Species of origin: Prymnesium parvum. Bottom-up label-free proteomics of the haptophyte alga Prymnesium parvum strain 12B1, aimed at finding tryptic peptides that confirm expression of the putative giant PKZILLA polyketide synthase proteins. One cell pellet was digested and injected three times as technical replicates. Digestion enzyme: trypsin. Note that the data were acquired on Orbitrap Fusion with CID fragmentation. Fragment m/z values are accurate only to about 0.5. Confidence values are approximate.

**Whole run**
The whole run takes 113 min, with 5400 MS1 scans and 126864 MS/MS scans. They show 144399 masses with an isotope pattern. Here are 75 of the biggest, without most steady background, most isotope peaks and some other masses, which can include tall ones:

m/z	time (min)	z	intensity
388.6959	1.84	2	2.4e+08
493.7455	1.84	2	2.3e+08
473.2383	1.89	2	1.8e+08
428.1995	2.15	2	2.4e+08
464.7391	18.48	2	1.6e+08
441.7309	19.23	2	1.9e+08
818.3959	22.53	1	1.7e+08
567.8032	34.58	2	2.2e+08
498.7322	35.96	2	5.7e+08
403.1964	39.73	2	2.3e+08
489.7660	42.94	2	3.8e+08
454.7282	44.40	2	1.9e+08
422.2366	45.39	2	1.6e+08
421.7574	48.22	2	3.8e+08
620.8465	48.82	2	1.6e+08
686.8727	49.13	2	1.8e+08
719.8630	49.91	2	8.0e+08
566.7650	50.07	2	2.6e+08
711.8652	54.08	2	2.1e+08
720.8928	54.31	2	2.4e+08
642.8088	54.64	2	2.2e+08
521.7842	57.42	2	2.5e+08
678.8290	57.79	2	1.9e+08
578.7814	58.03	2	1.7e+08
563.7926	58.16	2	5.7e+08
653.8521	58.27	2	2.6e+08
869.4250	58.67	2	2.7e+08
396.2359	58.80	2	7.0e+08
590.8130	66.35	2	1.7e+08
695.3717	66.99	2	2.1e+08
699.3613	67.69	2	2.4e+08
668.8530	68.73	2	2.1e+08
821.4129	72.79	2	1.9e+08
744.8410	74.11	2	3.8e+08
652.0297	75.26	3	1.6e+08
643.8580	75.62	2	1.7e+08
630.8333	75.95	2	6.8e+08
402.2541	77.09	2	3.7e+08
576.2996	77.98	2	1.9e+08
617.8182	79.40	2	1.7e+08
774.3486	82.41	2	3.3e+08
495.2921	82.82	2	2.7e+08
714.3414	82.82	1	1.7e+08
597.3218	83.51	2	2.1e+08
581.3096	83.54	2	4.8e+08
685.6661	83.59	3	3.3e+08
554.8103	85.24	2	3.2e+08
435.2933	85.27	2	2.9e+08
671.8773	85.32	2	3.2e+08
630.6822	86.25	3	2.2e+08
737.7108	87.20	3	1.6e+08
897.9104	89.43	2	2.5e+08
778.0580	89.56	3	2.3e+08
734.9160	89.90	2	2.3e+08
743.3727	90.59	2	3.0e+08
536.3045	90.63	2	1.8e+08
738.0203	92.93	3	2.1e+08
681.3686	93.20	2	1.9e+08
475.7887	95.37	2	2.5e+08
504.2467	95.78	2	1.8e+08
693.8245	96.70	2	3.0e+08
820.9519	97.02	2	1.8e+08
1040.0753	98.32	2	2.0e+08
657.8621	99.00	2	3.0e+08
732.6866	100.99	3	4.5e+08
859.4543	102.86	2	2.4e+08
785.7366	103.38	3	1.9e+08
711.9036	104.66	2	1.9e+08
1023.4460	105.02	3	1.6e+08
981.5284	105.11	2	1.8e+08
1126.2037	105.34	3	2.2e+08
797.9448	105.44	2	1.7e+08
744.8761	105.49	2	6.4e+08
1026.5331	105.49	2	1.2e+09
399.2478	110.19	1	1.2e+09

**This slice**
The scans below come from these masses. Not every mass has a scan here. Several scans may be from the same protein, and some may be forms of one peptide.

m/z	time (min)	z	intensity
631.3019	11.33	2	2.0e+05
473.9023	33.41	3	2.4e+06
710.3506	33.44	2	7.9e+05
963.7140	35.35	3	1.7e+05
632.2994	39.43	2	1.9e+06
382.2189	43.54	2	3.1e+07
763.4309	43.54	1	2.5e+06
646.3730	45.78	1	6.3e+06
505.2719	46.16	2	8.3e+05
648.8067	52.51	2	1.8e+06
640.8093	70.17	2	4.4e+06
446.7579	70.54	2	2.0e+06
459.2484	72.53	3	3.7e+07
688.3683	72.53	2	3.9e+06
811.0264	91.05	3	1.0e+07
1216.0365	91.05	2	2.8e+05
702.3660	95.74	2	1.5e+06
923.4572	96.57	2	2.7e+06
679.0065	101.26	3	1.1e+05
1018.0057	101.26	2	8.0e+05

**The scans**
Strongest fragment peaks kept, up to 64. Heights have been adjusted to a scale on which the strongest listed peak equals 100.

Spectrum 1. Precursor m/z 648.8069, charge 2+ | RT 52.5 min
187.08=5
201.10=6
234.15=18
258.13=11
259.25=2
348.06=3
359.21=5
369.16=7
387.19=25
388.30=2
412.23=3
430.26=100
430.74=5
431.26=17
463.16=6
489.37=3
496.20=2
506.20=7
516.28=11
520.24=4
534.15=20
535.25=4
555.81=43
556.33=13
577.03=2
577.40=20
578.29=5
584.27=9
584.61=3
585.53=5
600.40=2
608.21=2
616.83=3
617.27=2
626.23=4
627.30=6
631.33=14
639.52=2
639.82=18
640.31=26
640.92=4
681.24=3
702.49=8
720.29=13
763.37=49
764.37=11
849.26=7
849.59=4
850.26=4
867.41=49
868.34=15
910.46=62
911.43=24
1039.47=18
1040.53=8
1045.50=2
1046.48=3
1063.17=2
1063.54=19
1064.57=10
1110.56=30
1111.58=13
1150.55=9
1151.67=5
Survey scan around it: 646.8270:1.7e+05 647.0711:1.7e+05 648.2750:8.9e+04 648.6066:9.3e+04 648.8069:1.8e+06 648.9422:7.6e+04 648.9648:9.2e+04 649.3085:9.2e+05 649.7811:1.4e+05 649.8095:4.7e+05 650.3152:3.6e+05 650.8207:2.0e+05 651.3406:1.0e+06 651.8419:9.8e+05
Peptide candidates: {"SVAEFDAM[+15.9949]PVSK": "99%"}
Protein: Uncharacterized protein (AB1Y20_002715, A0AB34JBS3)
Peak assignments:
187.08=5 [b2+]
201.10=6 [?]
234.15=18 [y2+]
258.13=11 [b3+]
259.25=2 [?]
348.06=3 [?]
359.21=5 [a4+]
369.16=7 [b4-H2O+]
387.19=25 [b4+]
388.30=2 [b4+ iso1]
412.23=3 [y4-H2O+]
430.26=100 [y4+]
430.74=5 [?]
431.26=17 [?]
463.16=6 [?]
489.37=3 [?]
496.20=2 [?]
506.20=7 [a5+]
516.28=11 [b5-H2O+]
520.24=4 [y9++]
534.15=20 [b5+]
535.25=4 [b5+ iso1]
555.81=43 [y10++]
556.33=13 [?]
577.03=2 [?]
577.40=20 [y5+]
578.29=5 [y5+ iso1]
584.27=9 [?]
584.61=3 [?]
585.53=5 [?]
600.40=2 [?]
608.21=2 [?]
616.83=3 [?]
617.27=2 [?]
626.23=4 [?]
627.30=6 [?]
631.33=14 [y6-NH3+ or b6-H2O+]
639.52=2 [?]
639.82=18 [parent-H2O++]
640.31=26 [?]
640.92=4 [?]
681.24=3 [?]
702.49=8 [?]
720.29=13 [b7+]
763.37=49 [y7+]
764.37=11 [y7+ iso1]
849.26=7 [b8-H2O+]
849.59=4 [?]
850.26=4 [?]
867.41=49 [b8+]
868.34=15 [b8+ iso1]
910.46=62 [y8+]
911.43=24 [y8+ iso1]
1039.47=18 [y9+]
1040.53=8 [y9+ iso1]
1045.50=2 [b10-H2O+]
1046.48=3 [?]
1063.17=2 [?]
1063.54=19 [b10+]
1064.57=10 [b10+ iso1]
1110.56=30 [y10+]
1111.58=13 [y10+ iso1]
1150.55=9 [b11+]
1151.67=5 [b11+ iso1]

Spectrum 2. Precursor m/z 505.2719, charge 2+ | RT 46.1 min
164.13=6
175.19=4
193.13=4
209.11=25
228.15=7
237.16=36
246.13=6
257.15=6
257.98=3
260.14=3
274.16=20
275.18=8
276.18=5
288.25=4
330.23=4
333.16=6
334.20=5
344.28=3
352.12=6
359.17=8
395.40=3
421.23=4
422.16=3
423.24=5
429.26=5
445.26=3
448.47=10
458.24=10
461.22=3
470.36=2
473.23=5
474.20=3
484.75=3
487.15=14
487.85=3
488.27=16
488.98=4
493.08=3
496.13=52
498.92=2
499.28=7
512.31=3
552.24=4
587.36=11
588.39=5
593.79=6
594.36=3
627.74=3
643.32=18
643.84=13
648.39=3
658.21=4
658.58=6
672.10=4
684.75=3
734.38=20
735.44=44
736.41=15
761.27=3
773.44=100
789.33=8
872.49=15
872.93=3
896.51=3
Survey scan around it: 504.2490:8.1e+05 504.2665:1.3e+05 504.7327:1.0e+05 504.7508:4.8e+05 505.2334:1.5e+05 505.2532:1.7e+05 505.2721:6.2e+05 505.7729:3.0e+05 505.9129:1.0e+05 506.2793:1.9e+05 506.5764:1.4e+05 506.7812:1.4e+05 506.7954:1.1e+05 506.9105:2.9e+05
Peptide candidates: {"HVDAEGLLR": "99%"}
Protein: Uncharacterized protein (AB1Y20_004162, A0AB34J749)
Peak assignments:
164.13=6 [?]
175.19=4 [y1+]
193.13=4 [?]
209.11=25 [a2+]
228.15=7 [?]
237.16=36 [b2+]
246.13=6 [?]
257.15=6 [?]
257.98=3 [?]
260.14=3 [?]
274.16=20 [?]
275.18=8 [?]
276.18=5 [?]
288.25=4 [y2+]
330.23=4 [?]
333.16=6 [?]
334.20=5 [?]
344.28=3 [?]
352.12=6 [b3+]
359.17=8 [?]
395.40=3 [?]
421.23=4 [?]
422.16=3 [?]
423.24=5 [b4+]
429.26=5 [?]
445.26=3 [?]
448.47=10 [?]
458.24=10 [y4+]
461.22=3 [?]
470.36=2 [?]
473.23=5 [?]
474.20=3 [?]
484.75=3 [?]
487.15=14 [?]
487.85=3 [?]
488.27=16 [?]
488.98=4 [?]
493.08=3 [?]
496.13=52 [parent-H2O++]
498.92=2 [?]
499.28=7 [?]
512.31=3 [?]
552.24=4 [b5+]
587.36=11 [y5+]
588.39=5 [y5+ iso1]
593.79=6 [?]
594.36=3 [?]
627.74=3 [?]
643.32=18 [?]
643.84=13 [?]
648.39=3 [?]
658.21=4 [?]
658.58=6 [?]
672.10=4 [?]
684.75=3 [?]
734.38=20 [?]
735.44=44 [?]
736.41=15 [?]
761.27=3 [?]
773.44=100 [y7+]
789.33=8 [?]
872.49=15 [y8+]
872.93=3 [?]
896.51=3 [?]

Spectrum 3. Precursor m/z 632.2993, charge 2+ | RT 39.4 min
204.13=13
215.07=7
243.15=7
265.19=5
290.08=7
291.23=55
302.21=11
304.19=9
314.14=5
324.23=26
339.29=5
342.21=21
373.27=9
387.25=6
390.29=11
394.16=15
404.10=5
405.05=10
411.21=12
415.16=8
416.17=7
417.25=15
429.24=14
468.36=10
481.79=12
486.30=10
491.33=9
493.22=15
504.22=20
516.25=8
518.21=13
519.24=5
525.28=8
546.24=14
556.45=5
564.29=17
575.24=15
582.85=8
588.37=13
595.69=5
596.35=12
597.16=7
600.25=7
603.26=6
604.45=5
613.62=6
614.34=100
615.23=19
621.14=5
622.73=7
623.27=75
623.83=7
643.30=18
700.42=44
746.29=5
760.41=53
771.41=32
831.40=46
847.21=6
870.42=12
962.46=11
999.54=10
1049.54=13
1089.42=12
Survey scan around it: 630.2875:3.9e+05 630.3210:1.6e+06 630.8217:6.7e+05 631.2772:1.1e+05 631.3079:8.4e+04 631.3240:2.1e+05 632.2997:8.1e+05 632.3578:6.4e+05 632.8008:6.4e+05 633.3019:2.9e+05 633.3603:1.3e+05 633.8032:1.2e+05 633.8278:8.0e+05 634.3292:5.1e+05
Peptide candidates: {"VDSMAQGGTLER": "99%"}
Protein: Uncharacterized protein (AB1Y20_002715, A0AB34JBS3)
Peak assignments:
204.13=13 [?]
215.07=7 [b2+]
243.15=7 [?]
265.19=5 [?]
290.08=7 [?]
291.23=55 [?]
302.21=11 [b3+]
304.19=9 [y2+]
314.14=5 [?]
324.23=26 [?]
339.29=5 [?]
342.21=21 [?]
373.27=9 [?]
387.25=6 [?]
390.29=11 [?]
394.16=15 [?]
404.10=5 [?]
405.05=10 [?]
411.21=12 [?]
415.16=8 [b4-H2O+]
416.17=7 [?]
417.25=15 [y3+]
429.24=14 [?]
468.36=10 [?]
481.79=12 [y9++]
486.30=10 [b5-H2O+]
491.33=9 [?]
493.22=15 [?]
504.22=20 [b5+]
516.25=8 [?]
518.21=13 [y4+]
519.24=5 [y4+ iso1]
525.28=8 [y10++]
546.24=14 [?]
556.45=5 [?]
564.29=17 [?]
575.24=15 [y5+]
582.85=8 [y11++]
588.37=13 [?]
595.69=5 [?]
596.35=12 [?]
597.16=7 [?]
600.25=7 [?]
603.26=6 [?]
604.45=5 [?]
613.62=6 [?]
614.34=100 [b6-H2O+ or y6-H2O+]
615.23=19 [?]
621.14=5 [?]
622.73=7 [?]
623.27=75 [parent-H2O++]
623.83=7 [?]
643.30=18 [?]
700.42=44 [?]
746.29=5 [b8+]
760.41=53 [y7+]
771.41=32 [?]
831.40=46 [y8+]
847.21=6 [?]
870.42=12 [?]
962.46=11 [y9+]
999.54=10 [?]
1049.54=13 [y10+]
1089.42=12 [b11+]

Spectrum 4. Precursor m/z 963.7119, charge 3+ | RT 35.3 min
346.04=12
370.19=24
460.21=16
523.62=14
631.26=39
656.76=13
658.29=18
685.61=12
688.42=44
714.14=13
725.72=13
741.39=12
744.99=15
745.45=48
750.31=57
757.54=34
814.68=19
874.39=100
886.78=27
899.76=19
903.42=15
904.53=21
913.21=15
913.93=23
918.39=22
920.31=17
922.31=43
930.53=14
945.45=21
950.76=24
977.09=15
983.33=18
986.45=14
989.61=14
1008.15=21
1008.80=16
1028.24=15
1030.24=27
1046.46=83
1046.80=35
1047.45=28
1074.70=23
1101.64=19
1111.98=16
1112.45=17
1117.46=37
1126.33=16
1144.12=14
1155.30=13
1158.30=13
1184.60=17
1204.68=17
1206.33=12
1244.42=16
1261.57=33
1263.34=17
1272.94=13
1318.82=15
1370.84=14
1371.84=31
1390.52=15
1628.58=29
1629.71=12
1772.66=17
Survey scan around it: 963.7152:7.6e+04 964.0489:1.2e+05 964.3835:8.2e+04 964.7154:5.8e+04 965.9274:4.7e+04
Peptide candidates: {"VHTEEEEEEEEEEGSAGDEGGGNGGGAAK": "99%"}
Protein: Uncharacterized protein (AB1Y20_010412, A0AB34IP73)
Peak assignments:
346.04=12 [?]
370.19=24 [?]
460.21=16 [y6+]
523.62=14 [?]
631.26=39 [y8+ or y16++]
656.76=13 [?]
658.29=18 [?]
685.61=12 [?]
688.42=44 [y9+]
714.14=13 [?]
725.72=13 [?]
741.39=12 [?]
744.99=15 [?]
745.45=48 [y10+]
750.31=57 [b12++]
757.54=34 [?]
814.68=19 [?]
874.39=100 [y11+]
886.78=27 [b15++]
899.76=19 [?]
903.42=15 [?]
904.53=21 [?]
913.21=15 [?]
913.93=23 [?]
918.39=22 [?]
920.31=17 [?]
922.31=43 [b16++]
930.53=14 [?]
945.45=21 [?]
950.76=24 [b17++]
977.09=15 [?]
983.33=18 [b8+]
986.45=14 [?]
989.61=14 [?]
1008.15=21 [?]
1008.80=16 [b18++]
1028.24=15 [?]
1030.24=27 [?]
1046.46=83 [y13+]
1046.80=35 [?]
1047.45=28 [?]
1074.70=23 [?]
1101.64=19 [b20++]
1111.98=16 [?]
1112.45=17 [b9+]
1117.46=37 [y14+]
1126.33=16 [?]
1144.12=14 [?]
1155.30=13 [?]
1158.30=13 [b22++]
1184.60=17 [?]
1204.68=17 [y15+]
1206.33=12 [?]
1244.42=16 [?]
1261.57=33 [y16+]
1263.34=17 [?]
1272.94=13 [b25++]
1318.82=15 [?]
1370.84=14 [?]
1371.84=31 [b28++]
1390.52=15 [y17+]
1628.58=29 [b13+]
1629.71=12 [b13+ iso1]
1772.66=17 [b15+]

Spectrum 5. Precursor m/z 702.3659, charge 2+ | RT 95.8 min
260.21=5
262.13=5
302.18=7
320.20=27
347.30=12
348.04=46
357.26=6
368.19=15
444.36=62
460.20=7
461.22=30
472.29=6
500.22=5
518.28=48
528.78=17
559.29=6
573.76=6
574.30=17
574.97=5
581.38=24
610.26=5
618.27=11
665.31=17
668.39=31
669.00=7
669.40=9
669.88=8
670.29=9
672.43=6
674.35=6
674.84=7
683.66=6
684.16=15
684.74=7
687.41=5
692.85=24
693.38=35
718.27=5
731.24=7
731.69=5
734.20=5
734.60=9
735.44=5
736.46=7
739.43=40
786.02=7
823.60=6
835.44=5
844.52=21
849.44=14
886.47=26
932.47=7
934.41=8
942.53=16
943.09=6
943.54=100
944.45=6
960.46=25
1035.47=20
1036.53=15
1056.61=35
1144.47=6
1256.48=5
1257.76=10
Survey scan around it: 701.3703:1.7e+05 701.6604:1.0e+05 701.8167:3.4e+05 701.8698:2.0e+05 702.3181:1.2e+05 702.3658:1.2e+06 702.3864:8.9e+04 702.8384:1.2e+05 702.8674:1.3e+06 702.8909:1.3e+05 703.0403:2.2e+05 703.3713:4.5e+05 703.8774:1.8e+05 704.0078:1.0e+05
Peptide candidates: {"[+27.9949]-VGYLGFASHPSLK": "90%"}
Protein: Carboxylic ester hydrolase (AB1Y20_017621, A0AB34JN88)
Peak assignments:
260.21=5 [y2+]
262.13=5 [?]
302.18=7 [?]
320.20=27 [a3+]
347.30=12 [y3+]
348.04=46 [b3+]
357.26=6 [?]
368.19=15 [?]
444.36=62 [y4+]
460.20=7 [?]
461.22=30 [b4+]
472.29=6 [y9++]
500.22=5 [b5-H2O+]
518.28=48 [b5+]
528.78=17 [y10++]
559.29=6 [?]
573.76=6 [?]
574.30=17 [?]
574.97=5 [?]
581.38=24 [y5+]
610.26=5 [y11++]
618.27=11 [?]
665.31=17 [b6+]
668.39=31 [y6+]
669.00=7 [?]
669.40=9 [?]
669.88=8 [?]
670.29=9 [?]
672.43=6 [?]
674.35=6 [?]
674.84=7 [?]
683.66=6 [?]
684.16=15 [?]
684.74=7 [?]
687.41=5 [?]
692.85=24 [?]
693.38=35 [parent-H2O++]
718.27=5 [?]
731.24=7 [?]
731.69=5 [?]
734.20=5 [?]
734.60=9 [?]
735.44=5 [?]
736.46=7 [b7+]
739.43=40 [y7+]
786.02=7 [?]
823.60=6 [?]
835.44=5 [?]
844.52=21 [?]
849.44=14 [?]
886.47=26 [y8+]
932.47=7 [a9+]
934.41=8 [?]
942.53=16 [b9-H2O+]
943.09=6 [?]
943.54=100 [y9+]
944.45=6 [y9+ iso1]
960.46=25 [b9+]
1035.47=20 [?]
1036.53=15 [?]
1056.61=35 [y10+]
1144.47=6 [b11+]
1256.48=5 [?]
1257.76=10 [b12+]

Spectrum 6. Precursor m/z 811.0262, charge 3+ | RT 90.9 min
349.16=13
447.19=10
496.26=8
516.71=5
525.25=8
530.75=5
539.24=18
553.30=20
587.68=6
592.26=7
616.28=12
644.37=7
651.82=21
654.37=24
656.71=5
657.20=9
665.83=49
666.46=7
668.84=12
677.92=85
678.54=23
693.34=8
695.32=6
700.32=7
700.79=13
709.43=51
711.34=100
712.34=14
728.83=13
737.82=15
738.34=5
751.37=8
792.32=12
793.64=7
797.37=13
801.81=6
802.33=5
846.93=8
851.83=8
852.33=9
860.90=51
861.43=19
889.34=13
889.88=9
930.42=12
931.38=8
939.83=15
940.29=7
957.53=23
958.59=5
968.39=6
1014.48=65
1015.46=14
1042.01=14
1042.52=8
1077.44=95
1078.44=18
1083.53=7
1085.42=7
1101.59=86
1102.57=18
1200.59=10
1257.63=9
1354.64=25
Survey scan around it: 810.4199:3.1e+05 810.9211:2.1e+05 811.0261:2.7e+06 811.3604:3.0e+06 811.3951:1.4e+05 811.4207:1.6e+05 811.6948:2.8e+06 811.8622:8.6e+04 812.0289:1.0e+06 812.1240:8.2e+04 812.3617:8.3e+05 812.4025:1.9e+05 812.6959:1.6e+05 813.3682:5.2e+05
Peptide candidates: {"FAQHC[+57.0215]GNDFPGVSGFVGTGFSDK": "99%"}
Protein: Carboxylic ester hydrolase (AB1Y20_017621, A0AB34JN88)
Peak assignments:
349.16=13 [y3+]
447.19=10 [?]
496.26=8 [y4+]
516.71=5 [?]
525.25=8 [?]
530.75=5 [?]
539.24=18 [b9++]
553.30=20 [y5+]
587.68=6 [b10++]
592.26=7 [?]
616.28=12 [b11++ or a5+]
644.37=7 [b5+]
651.82=21 [?]
654.37=24 [y6+]
656.71=5 [b12-H2O++]
657.20=9 [?]
665.83=49 [b12++]
666.46=7 [?]
668.84=12 [y14-H2O++]
677.92=85 [y14++]
678.54=23 [?]
693.34=8 [y7-H2O+]
695.32=6 [?]
700.32=7 [b13-H2O++]
700.79=13 [?]
709.43=51 [b13++]
711.34=100 [y7+]
712.34=14 [y7+ iso1]
728.83=13 [b14-H2O++]
737.82=15 [b14++]
738.34=5 [?]
751.37=8 [y15++]
792.32=12 [y8-H2O+]
793.64=7 [?]
797.37=13 [b7-H2O+]
801.81=6 [?]
802.33=5 [b15-H2O++]
846.93=8 [?]
851.83=8 [?]
852.33=9 [?]
860.90=51 [b16++]
861.43=19 [?]
889.34=13 [b17++]
889.88=9 [?]
930.42=12 [b8+]
931.38=8 [b8+ iso1]
939.83=15 [b18++]
940.29=7 [?]
957.53=23 [y9+]
958.59=5 [y9+ iso1]
968.39=6 [b19++]
1014.48=65 [y10+]
1015.46=14 [y10+ iso1]
1042.01=14 [b20++]
1042.52=8 [?]
1077.44=95 [b9+]
1078.44=18 [b9+ iso1]
1083.53=7 [y11-H2O+]
1085.42=7 [b21++]
1101.59=86 [y11+]
1102.57=18 [y11+ iso1]
1200.59=10 [y12+]
1257.63=9 [y13+]
1354.64=25 [y14+]

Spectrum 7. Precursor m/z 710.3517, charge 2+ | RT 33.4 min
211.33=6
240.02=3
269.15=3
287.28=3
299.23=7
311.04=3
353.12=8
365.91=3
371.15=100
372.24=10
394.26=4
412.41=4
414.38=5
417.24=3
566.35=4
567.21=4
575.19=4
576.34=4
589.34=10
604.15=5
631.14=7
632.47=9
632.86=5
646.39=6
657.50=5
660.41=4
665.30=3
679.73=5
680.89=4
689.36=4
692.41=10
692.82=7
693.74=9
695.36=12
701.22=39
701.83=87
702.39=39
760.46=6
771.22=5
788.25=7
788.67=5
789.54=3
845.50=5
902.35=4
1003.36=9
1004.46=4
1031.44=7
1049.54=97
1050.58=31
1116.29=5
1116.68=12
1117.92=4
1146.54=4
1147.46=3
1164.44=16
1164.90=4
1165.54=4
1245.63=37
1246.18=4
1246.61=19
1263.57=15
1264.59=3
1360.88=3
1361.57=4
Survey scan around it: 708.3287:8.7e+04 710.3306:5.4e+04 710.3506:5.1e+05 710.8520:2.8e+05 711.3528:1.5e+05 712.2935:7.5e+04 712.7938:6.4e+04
Compared with scan 3, the neutral mass is about 156.10 Da heavier. The peaks in common include that scan's y3+, y5+ and y10+. Shifted by that mass: scan 3's b2+ to 371.15 (b3+ here), b5+ to 660.41 (b6+ here), b8+ to 902.35 (b9+ here), b11+ to 1245.63 (b12+ here).
Peptide candidates: {"RVDSMAQGGTLER": "99%"}
Protein: Uncharacterized protein (AB1Y20_002715, A0AB34JBS3)
Peak assignments:
211.33=6 [?]
240.02=3 [?]
269.15=3 [?]
287.28=3 [y2-NH3+]
299.23=7 [?]
311.04=3 [?]
353.12=8 [b3-H2O+]
365.91=3 [?]
371.15=100 [b3+]
372.24=10 [b3+ iso1]
394.26=4 [?]
412.41=4 [?]
414.38=5 [?]
417.24=3 [y3+]
566.35=4 [?]
567.21=4 [?]
575.19=4 [y5+]
576.34=4 [?]
589.34=10 [b5+]
604.15=5 [?]
631.14=7 [?]
632.47=9 [y6+]
632.86=5 [?]
646.39=6 [?]
657.50=5 [?]
660.41=4 [b6+]
665.30=3 [?]
679.73=5 [?]
680.89=4 [?]
689.36=4 [?]
692.41=10 [?]
692.82=7 [?]
693.74=9 [?]
695.36=12 [?]
701.22=39 [parent-H2O++]
701.83=87 [?]
702.39=39 [?]
760.46=6 [?]
771.22=5 [?]
788.25=7 [b7+]
788.67=5 [?]
789.54=3 [?]
845.50=5 [b8+]
902.35=4 [b9+]
1003.36=9 [b10+]
1004.46=4 [b10+ iso1]
1031.44=7 [y10-H2O+]
1049.54=97 [y10+]
1050.58=31 [y10+ iso1]
1116.29=5 [?]
1116.68=12 [b11+]
1117.92=4 [?]
1146.54=4 [y11-H2O+]
1147.46=3 [?]
1164.44=16 [y11+]
1164.90=4 [?]
1165.54=4 [?]
1245.63=37 [b12+]
1246.18=4 [?]
1246.61=19 [?]
1263.57=15 [y12+]
1264.59=3 [y12+ iso1]
1360.88=3 [?]
1361.57=4 [?]

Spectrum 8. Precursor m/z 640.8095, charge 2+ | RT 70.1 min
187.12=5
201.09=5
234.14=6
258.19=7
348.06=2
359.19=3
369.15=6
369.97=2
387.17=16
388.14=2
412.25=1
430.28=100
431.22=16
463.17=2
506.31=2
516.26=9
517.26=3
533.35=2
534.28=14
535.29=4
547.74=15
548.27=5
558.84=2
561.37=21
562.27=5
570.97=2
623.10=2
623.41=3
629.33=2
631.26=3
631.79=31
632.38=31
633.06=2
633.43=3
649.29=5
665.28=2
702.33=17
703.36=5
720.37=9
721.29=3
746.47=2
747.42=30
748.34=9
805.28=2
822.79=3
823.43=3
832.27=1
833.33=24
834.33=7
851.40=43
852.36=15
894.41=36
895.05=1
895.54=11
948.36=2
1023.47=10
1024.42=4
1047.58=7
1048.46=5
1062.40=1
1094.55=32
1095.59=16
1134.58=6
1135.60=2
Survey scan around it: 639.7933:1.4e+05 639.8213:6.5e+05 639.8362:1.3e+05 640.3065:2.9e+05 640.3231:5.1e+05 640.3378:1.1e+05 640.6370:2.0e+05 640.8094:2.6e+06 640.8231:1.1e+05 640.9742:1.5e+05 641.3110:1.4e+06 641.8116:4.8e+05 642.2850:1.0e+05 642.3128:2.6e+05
Compared with scan 1, the neutral mass is about 15.99 Da lighter. Recurring here: that scan's b2+, b3+, b4+, b5+, b7+, y2+ and y4+. Moved by the same mass: scan 1's b8+ to 851.40, b10+ to 1047.58, b11+ to 1134.58, y5+ to 561.37, y7+ to 747.42.
Peptide candidates: {"SVAEFDAMPVSK": "99%"}
Protein: Uncharacterized protein (AB1Y20_002715, A0AB34JBS3)
Peak assignments:
187.12=5 [b2+]
201.09=5 [?]
234.14=6 [y2+]
258.19=7 [b3+]
348.06=2 [?]
359.19=3 [a4+]
369.15=6 [b4-H2O+]
369.97=2 [b4-H2O+ iso1]
387.17=16 [b4+]
388.14=2 [b4+ iso1]
412.25=1 [?]
430.28=100 [y4+]
431.22=16 [y4+ iso1]
463.17=2 [?]
506.31=2 [?]
516.26=9 [b5-H2O+]
517.26=3 [?]
533.35=2 [?]
534.28=14 [b5+]
535.29=4 [b5+ iso1]
547.74=15 [y10++]
548.27=5 [?]
558.84=2 [?]
561.37=21 [y5+]
562.27=5 [y5+ iso1]
570.97=2 [?]
623.10=2 [?]
623.41=3 [?]
629.33=2 [?]
631.26=3 [b6-H2O+]
631.79=31 [parent-H2O++]
632.38=31 [y6+]
633.06=2 [?]
633.43=3 [?]
649.29=5 [b6+]
665.28=2 [?]
702.33=17 [b7-H2O+]
703.36=5 [?]
720.37=9 [b7+]
721.29=3 [b7+ iso1]
746.47=2 [?]
747.42=30 [y7+]
748.34=9 [y7+ iso1]
805.28=2 [?]
822.79=3 [?]
823.43=3 [a8+]
832.27=1 [?]
833.33=24 [b8-H2O+]
834.33=7 [b8-H2O+ iso1]
851.40=43 [b8+]
852.36=15 [b8+ iso1]
894.41=36 [y8+]
895.05=1 [?]
895.54=11 [?]
948.36=2 [?]
1023.47=10 [y9+]
1024.42=4 [y9+ iso1]
1047.58=7 [b10+]
1048.46=5 [b10+ iso1]
1062.40=1 [?]
1094.55=32 [y10+]
1095.59=16 [y10+ iso1]
1134.58=6 [b11+]
1135.60=2 [b11+ iso1]

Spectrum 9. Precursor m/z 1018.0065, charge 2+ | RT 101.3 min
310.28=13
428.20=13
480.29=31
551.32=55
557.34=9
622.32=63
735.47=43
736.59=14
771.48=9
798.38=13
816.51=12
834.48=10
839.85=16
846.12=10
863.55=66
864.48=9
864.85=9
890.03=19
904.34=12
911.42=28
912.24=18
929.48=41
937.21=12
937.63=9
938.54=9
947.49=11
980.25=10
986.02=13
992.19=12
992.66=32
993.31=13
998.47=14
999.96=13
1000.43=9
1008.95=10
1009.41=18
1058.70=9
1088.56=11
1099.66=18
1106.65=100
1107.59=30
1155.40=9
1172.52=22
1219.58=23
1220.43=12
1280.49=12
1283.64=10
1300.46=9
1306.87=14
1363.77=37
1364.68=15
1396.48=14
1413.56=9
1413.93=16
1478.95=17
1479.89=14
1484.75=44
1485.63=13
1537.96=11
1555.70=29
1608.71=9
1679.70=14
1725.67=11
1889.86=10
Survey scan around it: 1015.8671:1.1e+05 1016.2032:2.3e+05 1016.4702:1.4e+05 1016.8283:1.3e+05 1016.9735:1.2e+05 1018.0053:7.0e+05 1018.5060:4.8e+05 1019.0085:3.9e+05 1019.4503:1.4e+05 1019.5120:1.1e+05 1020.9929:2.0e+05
Peptide candidates: {"AWVAEDGSINEGALAAGLYK": "99%"}
Protein: Uncharacterized protein (AB1Y20_002715, A0AB34JBS3)
Peak assignments:
310.28=13 [y2+]
428.20=13 [b4+]
480.29=31 [y4+]
551.32=55 [y5+]
557.34=9 [b5+]
622.32=63 [y6+]
735.47=43 [y7+]
736.59=14 [y7+ iso1]
771.48=9 [?]
798.38=13 [b8-H2O+]
816.51=12 [b8+]
834.48=10 [?]
839.85=16 [?]
846.12=10 [?]
863.55=66 [y9+]
864.48=9 [y9+ iso1]
864.85=9 [?]
890.03=19 [?]
904.34=12 [?]
911.42=28 [b9-H2O+]
912.24=18 [b9-H2O+ iso1]
929.48=41 [b9+]
937.21=12 [?]
937.63=9 [?]
938.54=9 [?]
947.49=11 [?]
980.25=10 [?]
986.02=13 [?]
992.19=12 [?]
992.66=32 [y10+]
993.31=13 [?]
998.47=14 [?]
999.96=13 [?]
1000.43=9 [?]
1008.95=10 [parent-H2O++]
1009.41=18 [?]
1058.70=9 [?]
1088.56=11 [?]
1099.66=18 [?]
1106.65=100 [y11+]
1107.59=30 [y11+ iso1]
1155.40=9 [?]
1172.52=22 [b11+]
1219.58=23 [y12+]
1220.43=12 [y12+ iso1]
1280.49=12 [?]
1283.64=10 [b13-NH3+]
1300.46=9 [?]
1306.87=14 [y13+]
1363.77=37 [y14+]
1364.68=15 [y14+ iso1]
1396.48=14 [?]
1413.56=9 [b14+]
1413.93=16 [?]
1478.95=17 [?]
1479.89=14 [?]
1484.75=44 [b15+]
1485.63=13 [b15+ iso1]
1537.96=11 [?]
1555.70=29 [b16+]
1608.71=9 [?]
1679.70=14 [?]
1725.67=11 [?]
1889.86=10 [?]

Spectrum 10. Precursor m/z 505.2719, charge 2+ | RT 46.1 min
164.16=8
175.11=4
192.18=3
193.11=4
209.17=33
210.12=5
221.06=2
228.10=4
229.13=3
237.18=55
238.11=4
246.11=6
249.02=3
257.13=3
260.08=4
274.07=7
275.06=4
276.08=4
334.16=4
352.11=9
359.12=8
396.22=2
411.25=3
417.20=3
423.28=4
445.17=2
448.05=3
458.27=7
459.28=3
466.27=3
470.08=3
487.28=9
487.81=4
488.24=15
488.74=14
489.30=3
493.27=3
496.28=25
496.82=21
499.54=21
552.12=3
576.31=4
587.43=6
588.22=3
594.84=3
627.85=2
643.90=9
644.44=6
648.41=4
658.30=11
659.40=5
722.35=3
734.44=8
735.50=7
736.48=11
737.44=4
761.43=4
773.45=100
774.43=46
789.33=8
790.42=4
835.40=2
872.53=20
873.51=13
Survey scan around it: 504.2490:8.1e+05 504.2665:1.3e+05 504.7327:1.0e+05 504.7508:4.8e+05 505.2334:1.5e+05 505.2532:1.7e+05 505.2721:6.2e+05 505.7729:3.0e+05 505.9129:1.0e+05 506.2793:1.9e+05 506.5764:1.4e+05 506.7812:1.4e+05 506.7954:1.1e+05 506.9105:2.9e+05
The same precursor as scan 2 and at about the same time. The peaks in common include that scan's b2+, b3+, b4+, y1+, y4+, y5+, y7+ and y8+.
Peptide candidates: {"HVDAEGLLR": "99%"}
Protein: Uncharacterized protein (AB1Y20_004162, A0AB34J749)
Peak assignments:
164.16=8 [?]
175.11=4 [y1+]
192.18=3 [?]
193.11=4 [?]
209.17=33 [a2+]
210.12=5 [?]
221.06=2 [?]
228.10=4 [?]
229.13=3 [?]
237.18=55 [b2+]
238.11=4 [?]
246.11=6 [?]
249.02=3 [?]
257.13=3 [?]
260.08=4 [?]
274.07=7 [?]
275.06=4 [?]
276.08=4 [?]
334.16=4 [b3-H2O+]
352.11=9 [b3+]
359.12=8 [?]
396.22=2 [?]
411.25=3 [?]
417.20=3 [?]
423.28=4 [b4+]
445.17=2 [?]
448.05=3 [?]
458.27=7 [y4+]
459.28=3 [?]
466.27=3 [?]
470.08=3 [?]
487.28=9 [?]
487.81=4 [?]
488.24=15 [?]
488.74=14 [?]
489.30=3 [?]
493.27=3 [?]
496.28=25 [parent-H2O++]
496.82=21 [?]
499.54=21 [?]
552.12=3 [?]
576.31=4 [?]
587.43=6 [y5+]
588.22=3 [?]
594.84=3 [?]
627.85=2 [?]
643.90=9 [?]
644.44=6 [?]
648.41=4 [?]
658.30=11 [y6+]
659.40=5 [y6+ iso1]
722.35=3 [b7+]
734.44=8 [?]
735.50=7 [?]
736.48=11 [?]
737.44=4 [?]
761.43=4 [?]
773.45=100 [y7+]
774.43=46 [y7+ iso1]
789.33=8 [?]
790.42=4 [?]
835.40=2 [b8+]
872.53=20 [y8+]
873.51=13 [y8+ iso1]

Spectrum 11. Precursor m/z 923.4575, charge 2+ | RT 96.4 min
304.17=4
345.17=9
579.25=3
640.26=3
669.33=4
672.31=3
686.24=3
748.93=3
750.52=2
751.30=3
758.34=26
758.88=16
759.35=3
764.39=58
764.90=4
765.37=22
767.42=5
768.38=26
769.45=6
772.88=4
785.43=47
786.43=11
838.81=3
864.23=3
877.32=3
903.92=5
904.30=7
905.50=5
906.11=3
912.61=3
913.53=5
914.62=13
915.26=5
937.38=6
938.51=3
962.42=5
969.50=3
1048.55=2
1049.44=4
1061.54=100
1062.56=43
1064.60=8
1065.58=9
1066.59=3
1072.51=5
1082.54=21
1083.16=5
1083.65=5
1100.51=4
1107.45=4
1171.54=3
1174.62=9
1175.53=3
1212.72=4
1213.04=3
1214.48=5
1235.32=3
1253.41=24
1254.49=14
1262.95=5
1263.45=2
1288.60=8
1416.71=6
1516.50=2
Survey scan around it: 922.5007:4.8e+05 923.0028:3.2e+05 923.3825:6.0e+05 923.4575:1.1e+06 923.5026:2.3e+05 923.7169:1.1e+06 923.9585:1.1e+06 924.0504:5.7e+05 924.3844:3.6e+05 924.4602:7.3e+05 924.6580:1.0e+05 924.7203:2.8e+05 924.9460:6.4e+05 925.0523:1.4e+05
Peptide candidates: {"VAMQQNLPSLPFTDER": "99%"}
Protein: Uncharacterized protein (AB1Y20_002715, A0AB34JBS3)
Peak assignments:
304.17=4 [y2+]
345.17=9 [?]
579.25=3 [?]
640.26=3 [?]
669.33=4 [?]
672.31=3 [b6+]
686.24=3 [?]
748.93=3 [?]
750.52=2 [?]
751.30=3 [?]
758.34=26 [?]
758.88=16 [?]
759.35=3 [?]
764.39=58 [y6+]
764.90=4 [?]
765.37=22 [?]
767.42=5 [b7-H2O+]
768.38=26 [b7-NH3+]
769.45=6 [b7-NH3+ iso1]
772.88=4 [y13++]
785.43=47 [b7+]
786.43=11 [b7+ iso1]
838.81=3 [?]
864.23=3 [?]
877.32=3 [y7+]
903.92=5 [?]
904.30=7 [?]
905.50=5 [?]
906.11=3 [?]
912.61=3 [?]
913.53=5 [?]
914.62=13 [parent-H2O++]
915.26=5 [?]
937.38=6 [?]
938.51=3 [?]
962.42=5 [?]
969.50=3 [b9+]
1048.55=2 [?]
1049.44=4 [?]
1061.54=100 [y9+]
1062.56=43 [y9+ iso1]
1064.60=8 [b10-H2O+]
1065.58=9 [b10-NH3+]
1066.59=3 [b10-NH3+ iso1]
1072.51=5 [?]
1082.54=21 [b10+]
1083.16=5 [?]
1083.65=5 [?]
1100.51=4 [?]
1107.45=4 [?]
1171.54=3 [?]
1174.62=9 [y10+]
1175.53=3 [y10+ iso1]
1212.72=4 [?]
1213.04=3 [?]
1214.48=5 [?]
1235.32=3 [?]
1253.41=24 [?]
1254.49=14 [?]
1262.95=5 [?]
1263.45=2 [?]
1288.60=8 [y11+]
1416.71=6 [y12+]
1516.50=2 [?]

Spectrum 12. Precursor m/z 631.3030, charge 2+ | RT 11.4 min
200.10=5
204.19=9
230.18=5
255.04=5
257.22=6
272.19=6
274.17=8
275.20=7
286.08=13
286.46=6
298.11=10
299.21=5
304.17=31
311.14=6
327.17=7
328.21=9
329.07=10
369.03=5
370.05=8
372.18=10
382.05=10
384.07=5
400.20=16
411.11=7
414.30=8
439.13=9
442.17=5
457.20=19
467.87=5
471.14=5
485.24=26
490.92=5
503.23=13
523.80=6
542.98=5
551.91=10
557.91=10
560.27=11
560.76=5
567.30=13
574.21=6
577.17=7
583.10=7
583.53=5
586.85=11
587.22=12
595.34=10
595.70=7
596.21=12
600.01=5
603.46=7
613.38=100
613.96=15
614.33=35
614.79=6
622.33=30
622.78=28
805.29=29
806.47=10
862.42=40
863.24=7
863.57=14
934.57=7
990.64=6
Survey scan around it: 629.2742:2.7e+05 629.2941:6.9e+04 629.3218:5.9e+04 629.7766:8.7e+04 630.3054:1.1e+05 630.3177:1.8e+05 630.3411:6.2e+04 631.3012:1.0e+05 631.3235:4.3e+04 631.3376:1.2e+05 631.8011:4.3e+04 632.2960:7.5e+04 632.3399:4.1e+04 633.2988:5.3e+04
Peptide candidates: {"AAEGAGPSASSTGAK": "85%"}
Protein: Chromatin modification-related protein MEAF6 (AB1Y20_013224, A0AB34IJZ7)
Peak assignments:
200.10=5 [y2-H2O+]
204.19=9 [?]
230.18=5 [?]
255.04=5 [?]
257.22=6 [y3-H2O+]
272.19=6 [b3+]
274.17=8 [?]
275.20=7 [y3+]
286.08=13 [?]
286.46=6 [?]
298.11=10 [?]
299.21=5 [?]
304.17=31 [?]
311.14=6 [?]
327.17=7 [?]
328.21=9 [?]
329.07=10 [b4+]
369.03=5 [?]
370.05=8 [?]
372.18=10 [a5+]
382.05=10 [?]
384.07=5 [?]
400.20=16 [b5+]
411.11=7 [?]
414.30=8 [?]
439.13=9 [b6-H2O+]
442.17=5 [?]
457.20=19 [b6+]
467.87=5 [?]
471.14=5 [?]
485.24=26 [?]
490.92=5 [?]
503.23=13 [?]
523.80=6 [?]
542.98=5 [?]
551.91=10 [?]
557.91=10 [?]
560.27=11 [y13++]
560.76=5 [?]
567.30=13 [?]
574.21=6 [?]
577.17=7 [?]
583.10=7 [?]
583.53=5 [?]
586.85=11 [?]
587.22=12 [?]
595.34=10 [?]
595.70=7 [?]
596.21=12 [?]
600.01=5 [?]
603.46=7 [?]
613.38=100 [?]
613.96=15 [?]
614.33=35 [?]
614.79=6 [?]
622.33=30 [parent-H2O++]
622.78=28 [?]
805.29=29 [y9+]
806.47=10 [y9+ iso1]
862.42=40 [y10+]
863.24=7 [y10+ iso1]
863.57=14 [?]
934.57=7 [?]
990.64=6 [?]

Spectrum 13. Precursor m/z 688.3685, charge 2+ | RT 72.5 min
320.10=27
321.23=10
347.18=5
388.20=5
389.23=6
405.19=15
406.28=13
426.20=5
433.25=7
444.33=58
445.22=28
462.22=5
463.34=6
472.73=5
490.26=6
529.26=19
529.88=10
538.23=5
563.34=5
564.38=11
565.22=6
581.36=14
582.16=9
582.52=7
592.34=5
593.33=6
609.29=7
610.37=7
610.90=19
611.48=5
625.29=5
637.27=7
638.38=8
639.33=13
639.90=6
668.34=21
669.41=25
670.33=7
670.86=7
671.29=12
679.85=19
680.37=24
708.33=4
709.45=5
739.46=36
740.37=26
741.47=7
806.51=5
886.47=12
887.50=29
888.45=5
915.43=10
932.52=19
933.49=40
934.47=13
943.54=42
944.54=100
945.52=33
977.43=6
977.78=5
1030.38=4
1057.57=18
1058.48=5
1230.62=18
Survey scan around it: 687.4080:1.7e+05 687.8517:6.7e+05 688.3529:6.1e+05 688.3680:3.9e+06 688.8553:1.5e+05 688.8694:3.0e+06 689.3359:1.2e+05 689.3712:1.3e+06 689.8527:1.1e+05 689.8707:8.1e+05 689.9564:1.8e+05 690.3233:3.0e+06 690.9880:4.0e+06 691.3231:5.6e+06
Against scan 5, the neutral mass is about 27.99 Da lighter. The peaks in common include scan 5's y3+, y4+, y5+, y6+, y7+, y8+ and y9+. Moved by the same mass: that scan's b3+ to 320.10, b4+ to 433.25, b5+ to 490.26, b6+ to 637.27, b7+ to 708.33.
Peptide candidates: {"VGYLGFASHPSLK": "99%"}
Protein: Carboxylic ester hydrolase (AB1Y20_017621, A0AB34JN88)
Peak assignments:
320.10=27 [b3+]
321.23=10 [?]
347.18=5 [y3+]
388.20=5 [?]
389.23=6 [?]
405.19=15 [a4+]
406.28=13 [?]
426.20=5 [?]
433.25=7 [b4+]
444.33=58 [y4+]
445.22=28 [?]
462.22=5 [a5+]
463.34=6 [?]
472.73=5 [?]
490.26=6 [b5+]
529.26=19 [?]
529.88=10 [?]
538.23=5 [?]
563.34=5 [y5-H2O+]
564.38=11 [y5-NH3+]
565.22=6 [?]
581.36=14 [y5+]
582.16=9 [?]
582.52=7 [?]
592.34=5 [?]
593.33=6 [?]
609.29=7 [?]
610.37=7 [?]
610.90=19 [?]
611.48=5 [?]
625.29=5 [?]
637.27=7 [b6+]
638.38=8 [?]
639.33=13 [y12++]
639.90=6 [?]
668.34=21 [y6+]
669.41=25 [?]
670.33=7 [?]
670.86=7 [?]
671.29=12 [?]
679.85=19 [?]
680.37=24 [?]
708.33=4 [b7+]
709.45=5 [?]
739.46=36 [y7+]
740.37=26 [?]
741.47=7 [?]
806.51=5 [?]
886.47=12 [y8+]
887.50=29 [?]
888.45=5 [?]
915.43=10 [?]
932.52=19 [b9+]
933.49=40 [?]
934.47=13 [?]
943.54=42 [y9+]
944.54=100 [?]
945.52=33 [?]
977.43=6 [?]
977.78=5 [?]
1030.38=4 [?]
1057.57=18 [?]
1058.48=5 [?]
1230.62=18 [?]

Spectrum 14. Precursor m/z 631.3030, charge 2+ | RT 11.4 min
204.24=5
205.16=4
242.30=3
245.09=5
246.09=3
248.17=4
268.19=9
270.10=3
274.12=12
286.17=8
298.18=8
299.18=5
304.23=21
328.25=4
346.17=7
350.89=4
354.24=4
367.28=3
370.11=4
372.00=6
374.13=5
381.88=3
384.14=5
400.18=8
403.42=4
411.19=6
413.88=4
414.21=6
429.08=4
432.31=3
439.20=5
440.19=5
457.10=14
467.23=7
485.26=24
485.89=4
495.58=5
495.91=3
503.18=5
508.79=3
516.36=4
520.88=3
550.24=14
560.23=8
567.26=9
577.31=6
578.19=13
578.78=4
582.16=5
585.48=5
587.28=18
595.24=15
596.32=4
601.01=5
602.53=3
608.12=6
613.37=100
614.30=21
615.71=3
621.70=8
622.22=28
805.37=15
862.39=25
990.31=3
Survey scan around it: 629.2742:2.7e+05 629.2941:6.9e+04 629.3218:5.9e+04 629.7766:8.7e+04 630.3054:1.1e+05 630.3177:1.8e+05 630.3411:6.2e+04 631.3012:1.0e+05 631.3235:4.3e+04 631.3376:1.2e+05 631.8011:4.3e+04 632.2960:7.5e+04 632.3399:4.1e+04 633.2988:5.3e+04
The same precursor as scan 12 and at about the same time. Recurring here: that scan's b5+, b6+, y9+, y10+ and y13++.
Peptide candidates: {"AAEGAGPSASSTGAK": "95%"}
Protein: Chromatin modification-related protein MEAF6 (AB1Y20_013224, A0AB34IJZ7)
Peak assignments:
204.24=5 [?]
205.16=4 [?]
242.30=3 [?]
245.09=5 [?]
246.09=3 [?]
248.17=4 [?]
268.19=9 [?]
270.10=3 [?]
274.12=12 [?]
286.17=8 [?]
298.18=8 [?]
299.18=5 [?]
304.23=21 [?]
328.25=4 [?]
346.17=7 [?]
350.89=4 [?]
354.24=4 [?]
367.28=3 [?]
370.11=4 [?]
372.00=6 [?]
374.13=5 [?]
381.88=3 [?]
384.14=5 [?]
400.18=8 [b5+]
403.42=4 [?]
411.19=6 [?]
413.88=4 [?]
414.21=6 [?]
429.08=4 [a6+]
432.31=3 [?]
439.20=5 [b6-H2O+]
440.19=5 [?]
457.10=14 [b6+]
467.23=7 [y11++]
485.26=24 [?]
485.89=4 [?]
495.58=5 [?]
495.91=3 [?]
503.18=5 [?]
508.79=3 [?]
516.36=4 [?]
520.88=3 [?]
550.24=14 [y6+]
560.23=8 [y13++]
567.26=9 [?]
577.31=6 [?]
578.19=13 [?]
578.78=4 [?]
582.16=5 [?]
585.48=5 [?]
587.28=18 [?]
595.24=15 [?]
596.32=4 [?]
601.01=5 [?]
602.53=3 [?]
608.12=6 [?]
613.37=100 [?]
614.30=21 [?]
615.71=3 [?]
621.70=8 [?]
622.22=28 [parent-H2O++]
805.37=15 [y9+]
862.39=25 [y10+]
990.31=3 [?]

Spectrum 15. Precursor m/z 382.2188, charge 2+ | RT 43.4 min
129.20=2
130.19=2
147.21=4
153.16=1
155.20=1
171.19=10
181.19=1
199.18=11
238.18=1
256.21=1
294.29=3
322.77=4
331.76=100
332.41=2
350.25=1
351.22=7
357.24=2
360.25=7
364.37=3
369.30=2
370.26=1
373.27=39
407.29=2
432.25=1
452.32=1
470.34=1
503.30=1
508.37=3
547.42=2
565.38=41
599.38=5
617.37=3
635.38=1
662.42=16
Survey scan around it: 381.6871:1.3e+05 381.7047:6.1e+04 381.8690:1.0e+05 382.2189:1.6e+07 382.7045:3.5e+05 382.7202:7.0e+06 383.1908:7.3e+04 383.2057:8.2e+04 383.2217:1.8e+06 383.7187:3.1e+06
Peptide candidates: {"TPGTLFK": "99%"}
Protein: Carboxylic ester hydrolase (AB1Y20_017621, A0AB34JN88)
Peak assignments:
129.20=2 [?]
130.19=2 [?]
147.21=4 [y1+]
153.16=1 [?]
155.20=1 [?]
171.19=10 [a2+]
181.19=1 [?]
199.18=11 [b2+]
238.18=1 [?]
256.21=1 [?]
294.29=3 [y2+]
322.77=4 [y6-H2O++]
331.76=100 [y6++]
332.41=2 [?]
350.25=1 [?]
351.22=7 [?]
357.24=2 [?]
360.25=7 [?]
364.37=3 [?]
369.30=2 [?]
370.26=1 [?]
373.27=39 [parent-H2O++]
407.29=2 [y3+]
432.25=1 [?]
452.32=1 [?]
470.34=1 [?]
503.30=1 [?]
508.37=3 [y4+]
547.42=2 [?]
565.38=41 [y5+]
599.38=5 [b6-H2O+]
617.37=3 [b6+]
635.38=1 [?]
662.42=16 [y6+]

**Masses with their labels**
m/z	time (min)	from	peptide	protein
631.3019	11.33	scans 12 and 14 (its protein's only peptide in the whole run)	AAEGAGPSASSTGAK	Chromatin modification-related protein MEAF6 (A0AB34IJZ7) (rests on one peptide)
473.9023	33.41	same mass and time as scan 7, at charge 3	RVDSMAQGGTLER	Uncharacterized protein (A0AB34JBS3)
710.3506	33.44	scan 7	RVDSMAQGGTLER	Uncharacterized protein (A0AB34JBS3)
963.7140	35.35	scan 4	VHTEEEEEEEEEEGSAGDEGGGNGGGAAK	Uncharacterized protein (A0AB34IP73)
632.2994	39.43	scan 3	VDSMAQGGTLER	Uncharacterized protein (A0AB34JBS3)
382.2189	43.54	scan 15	TPGTLFK	Carboxylic ester hydrolase (A0AB34JN88)
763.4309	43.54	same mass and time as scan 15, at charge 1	TPGTLFK	Carboxylic ester hydrolase (A0AB34JN88)
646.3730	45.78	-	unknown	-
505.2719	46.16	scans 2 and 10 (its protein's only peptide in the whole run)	HVDAEGLLR	Uncharacterized protein (A0AB34J749) (rests on one peptide)
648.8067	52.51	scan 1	SVAEFDAM[+15.9949]PVSK	Uncharacterized protein (A0AB34JBS3)
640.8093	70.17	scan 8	SVAEFDAMPVSK	Uncharacterized protein (A0AB34JBS3)
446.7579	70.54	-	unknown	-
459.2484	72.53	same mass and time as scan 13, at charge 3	VGYLGFASHPSLK	Carboxylic ester hydrolase (A0AB34JN88)
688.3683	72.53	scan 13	VGYLGFASHPSLK	Carboxylic ester hydrolase (A0AB34JN88)
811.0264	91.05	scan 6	FAQHC[+57.0215]GNDFPGVSGFVGTGFSDK	Carboxylic ester hydrolase (A0AB34JN88)
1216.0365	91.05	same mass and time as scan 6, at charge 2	FAQHC[+57.0215]GNDFPGVSGFVGTGFSDK	Carboxylic ester hydrolase (A0AB34JN88)
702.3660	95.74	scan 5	[+27.9949]-VGYLGFASHPSLK	Carboxylic ester hydrolase (A0AB34JN88)
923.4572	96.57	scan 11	VAMQQNLPSLPFTDER	Uncharacterized protein (A0AB34JBS3)
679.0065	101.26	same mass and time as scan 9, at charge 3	AWVAEDGSINEGALAAGLYK	Uncharacterized protein (A0AB34JBS3)
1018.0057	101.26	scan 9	AWVAEDGSINEGALAAGLYK	Uncharacterized protein (A0AB34JBS3)

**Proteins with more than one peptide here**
- Scans 1, 3, 7, 8, 9 and 11: 5 peptides of Uncharacterized protein (AB1Y20_002715, A0AB34JBS3). These scans cover residues 91-103, 116-131, 139-150 and 179-198 of its 340 residues.
- Scans 5, 6, 13 and 15: 3 peptides of Carboxylic ester hydrolase (AB1Y20_017621, A0AB34JN88). These scans cover residues 181-193, 430-452 and 494-500 of its 700 residues.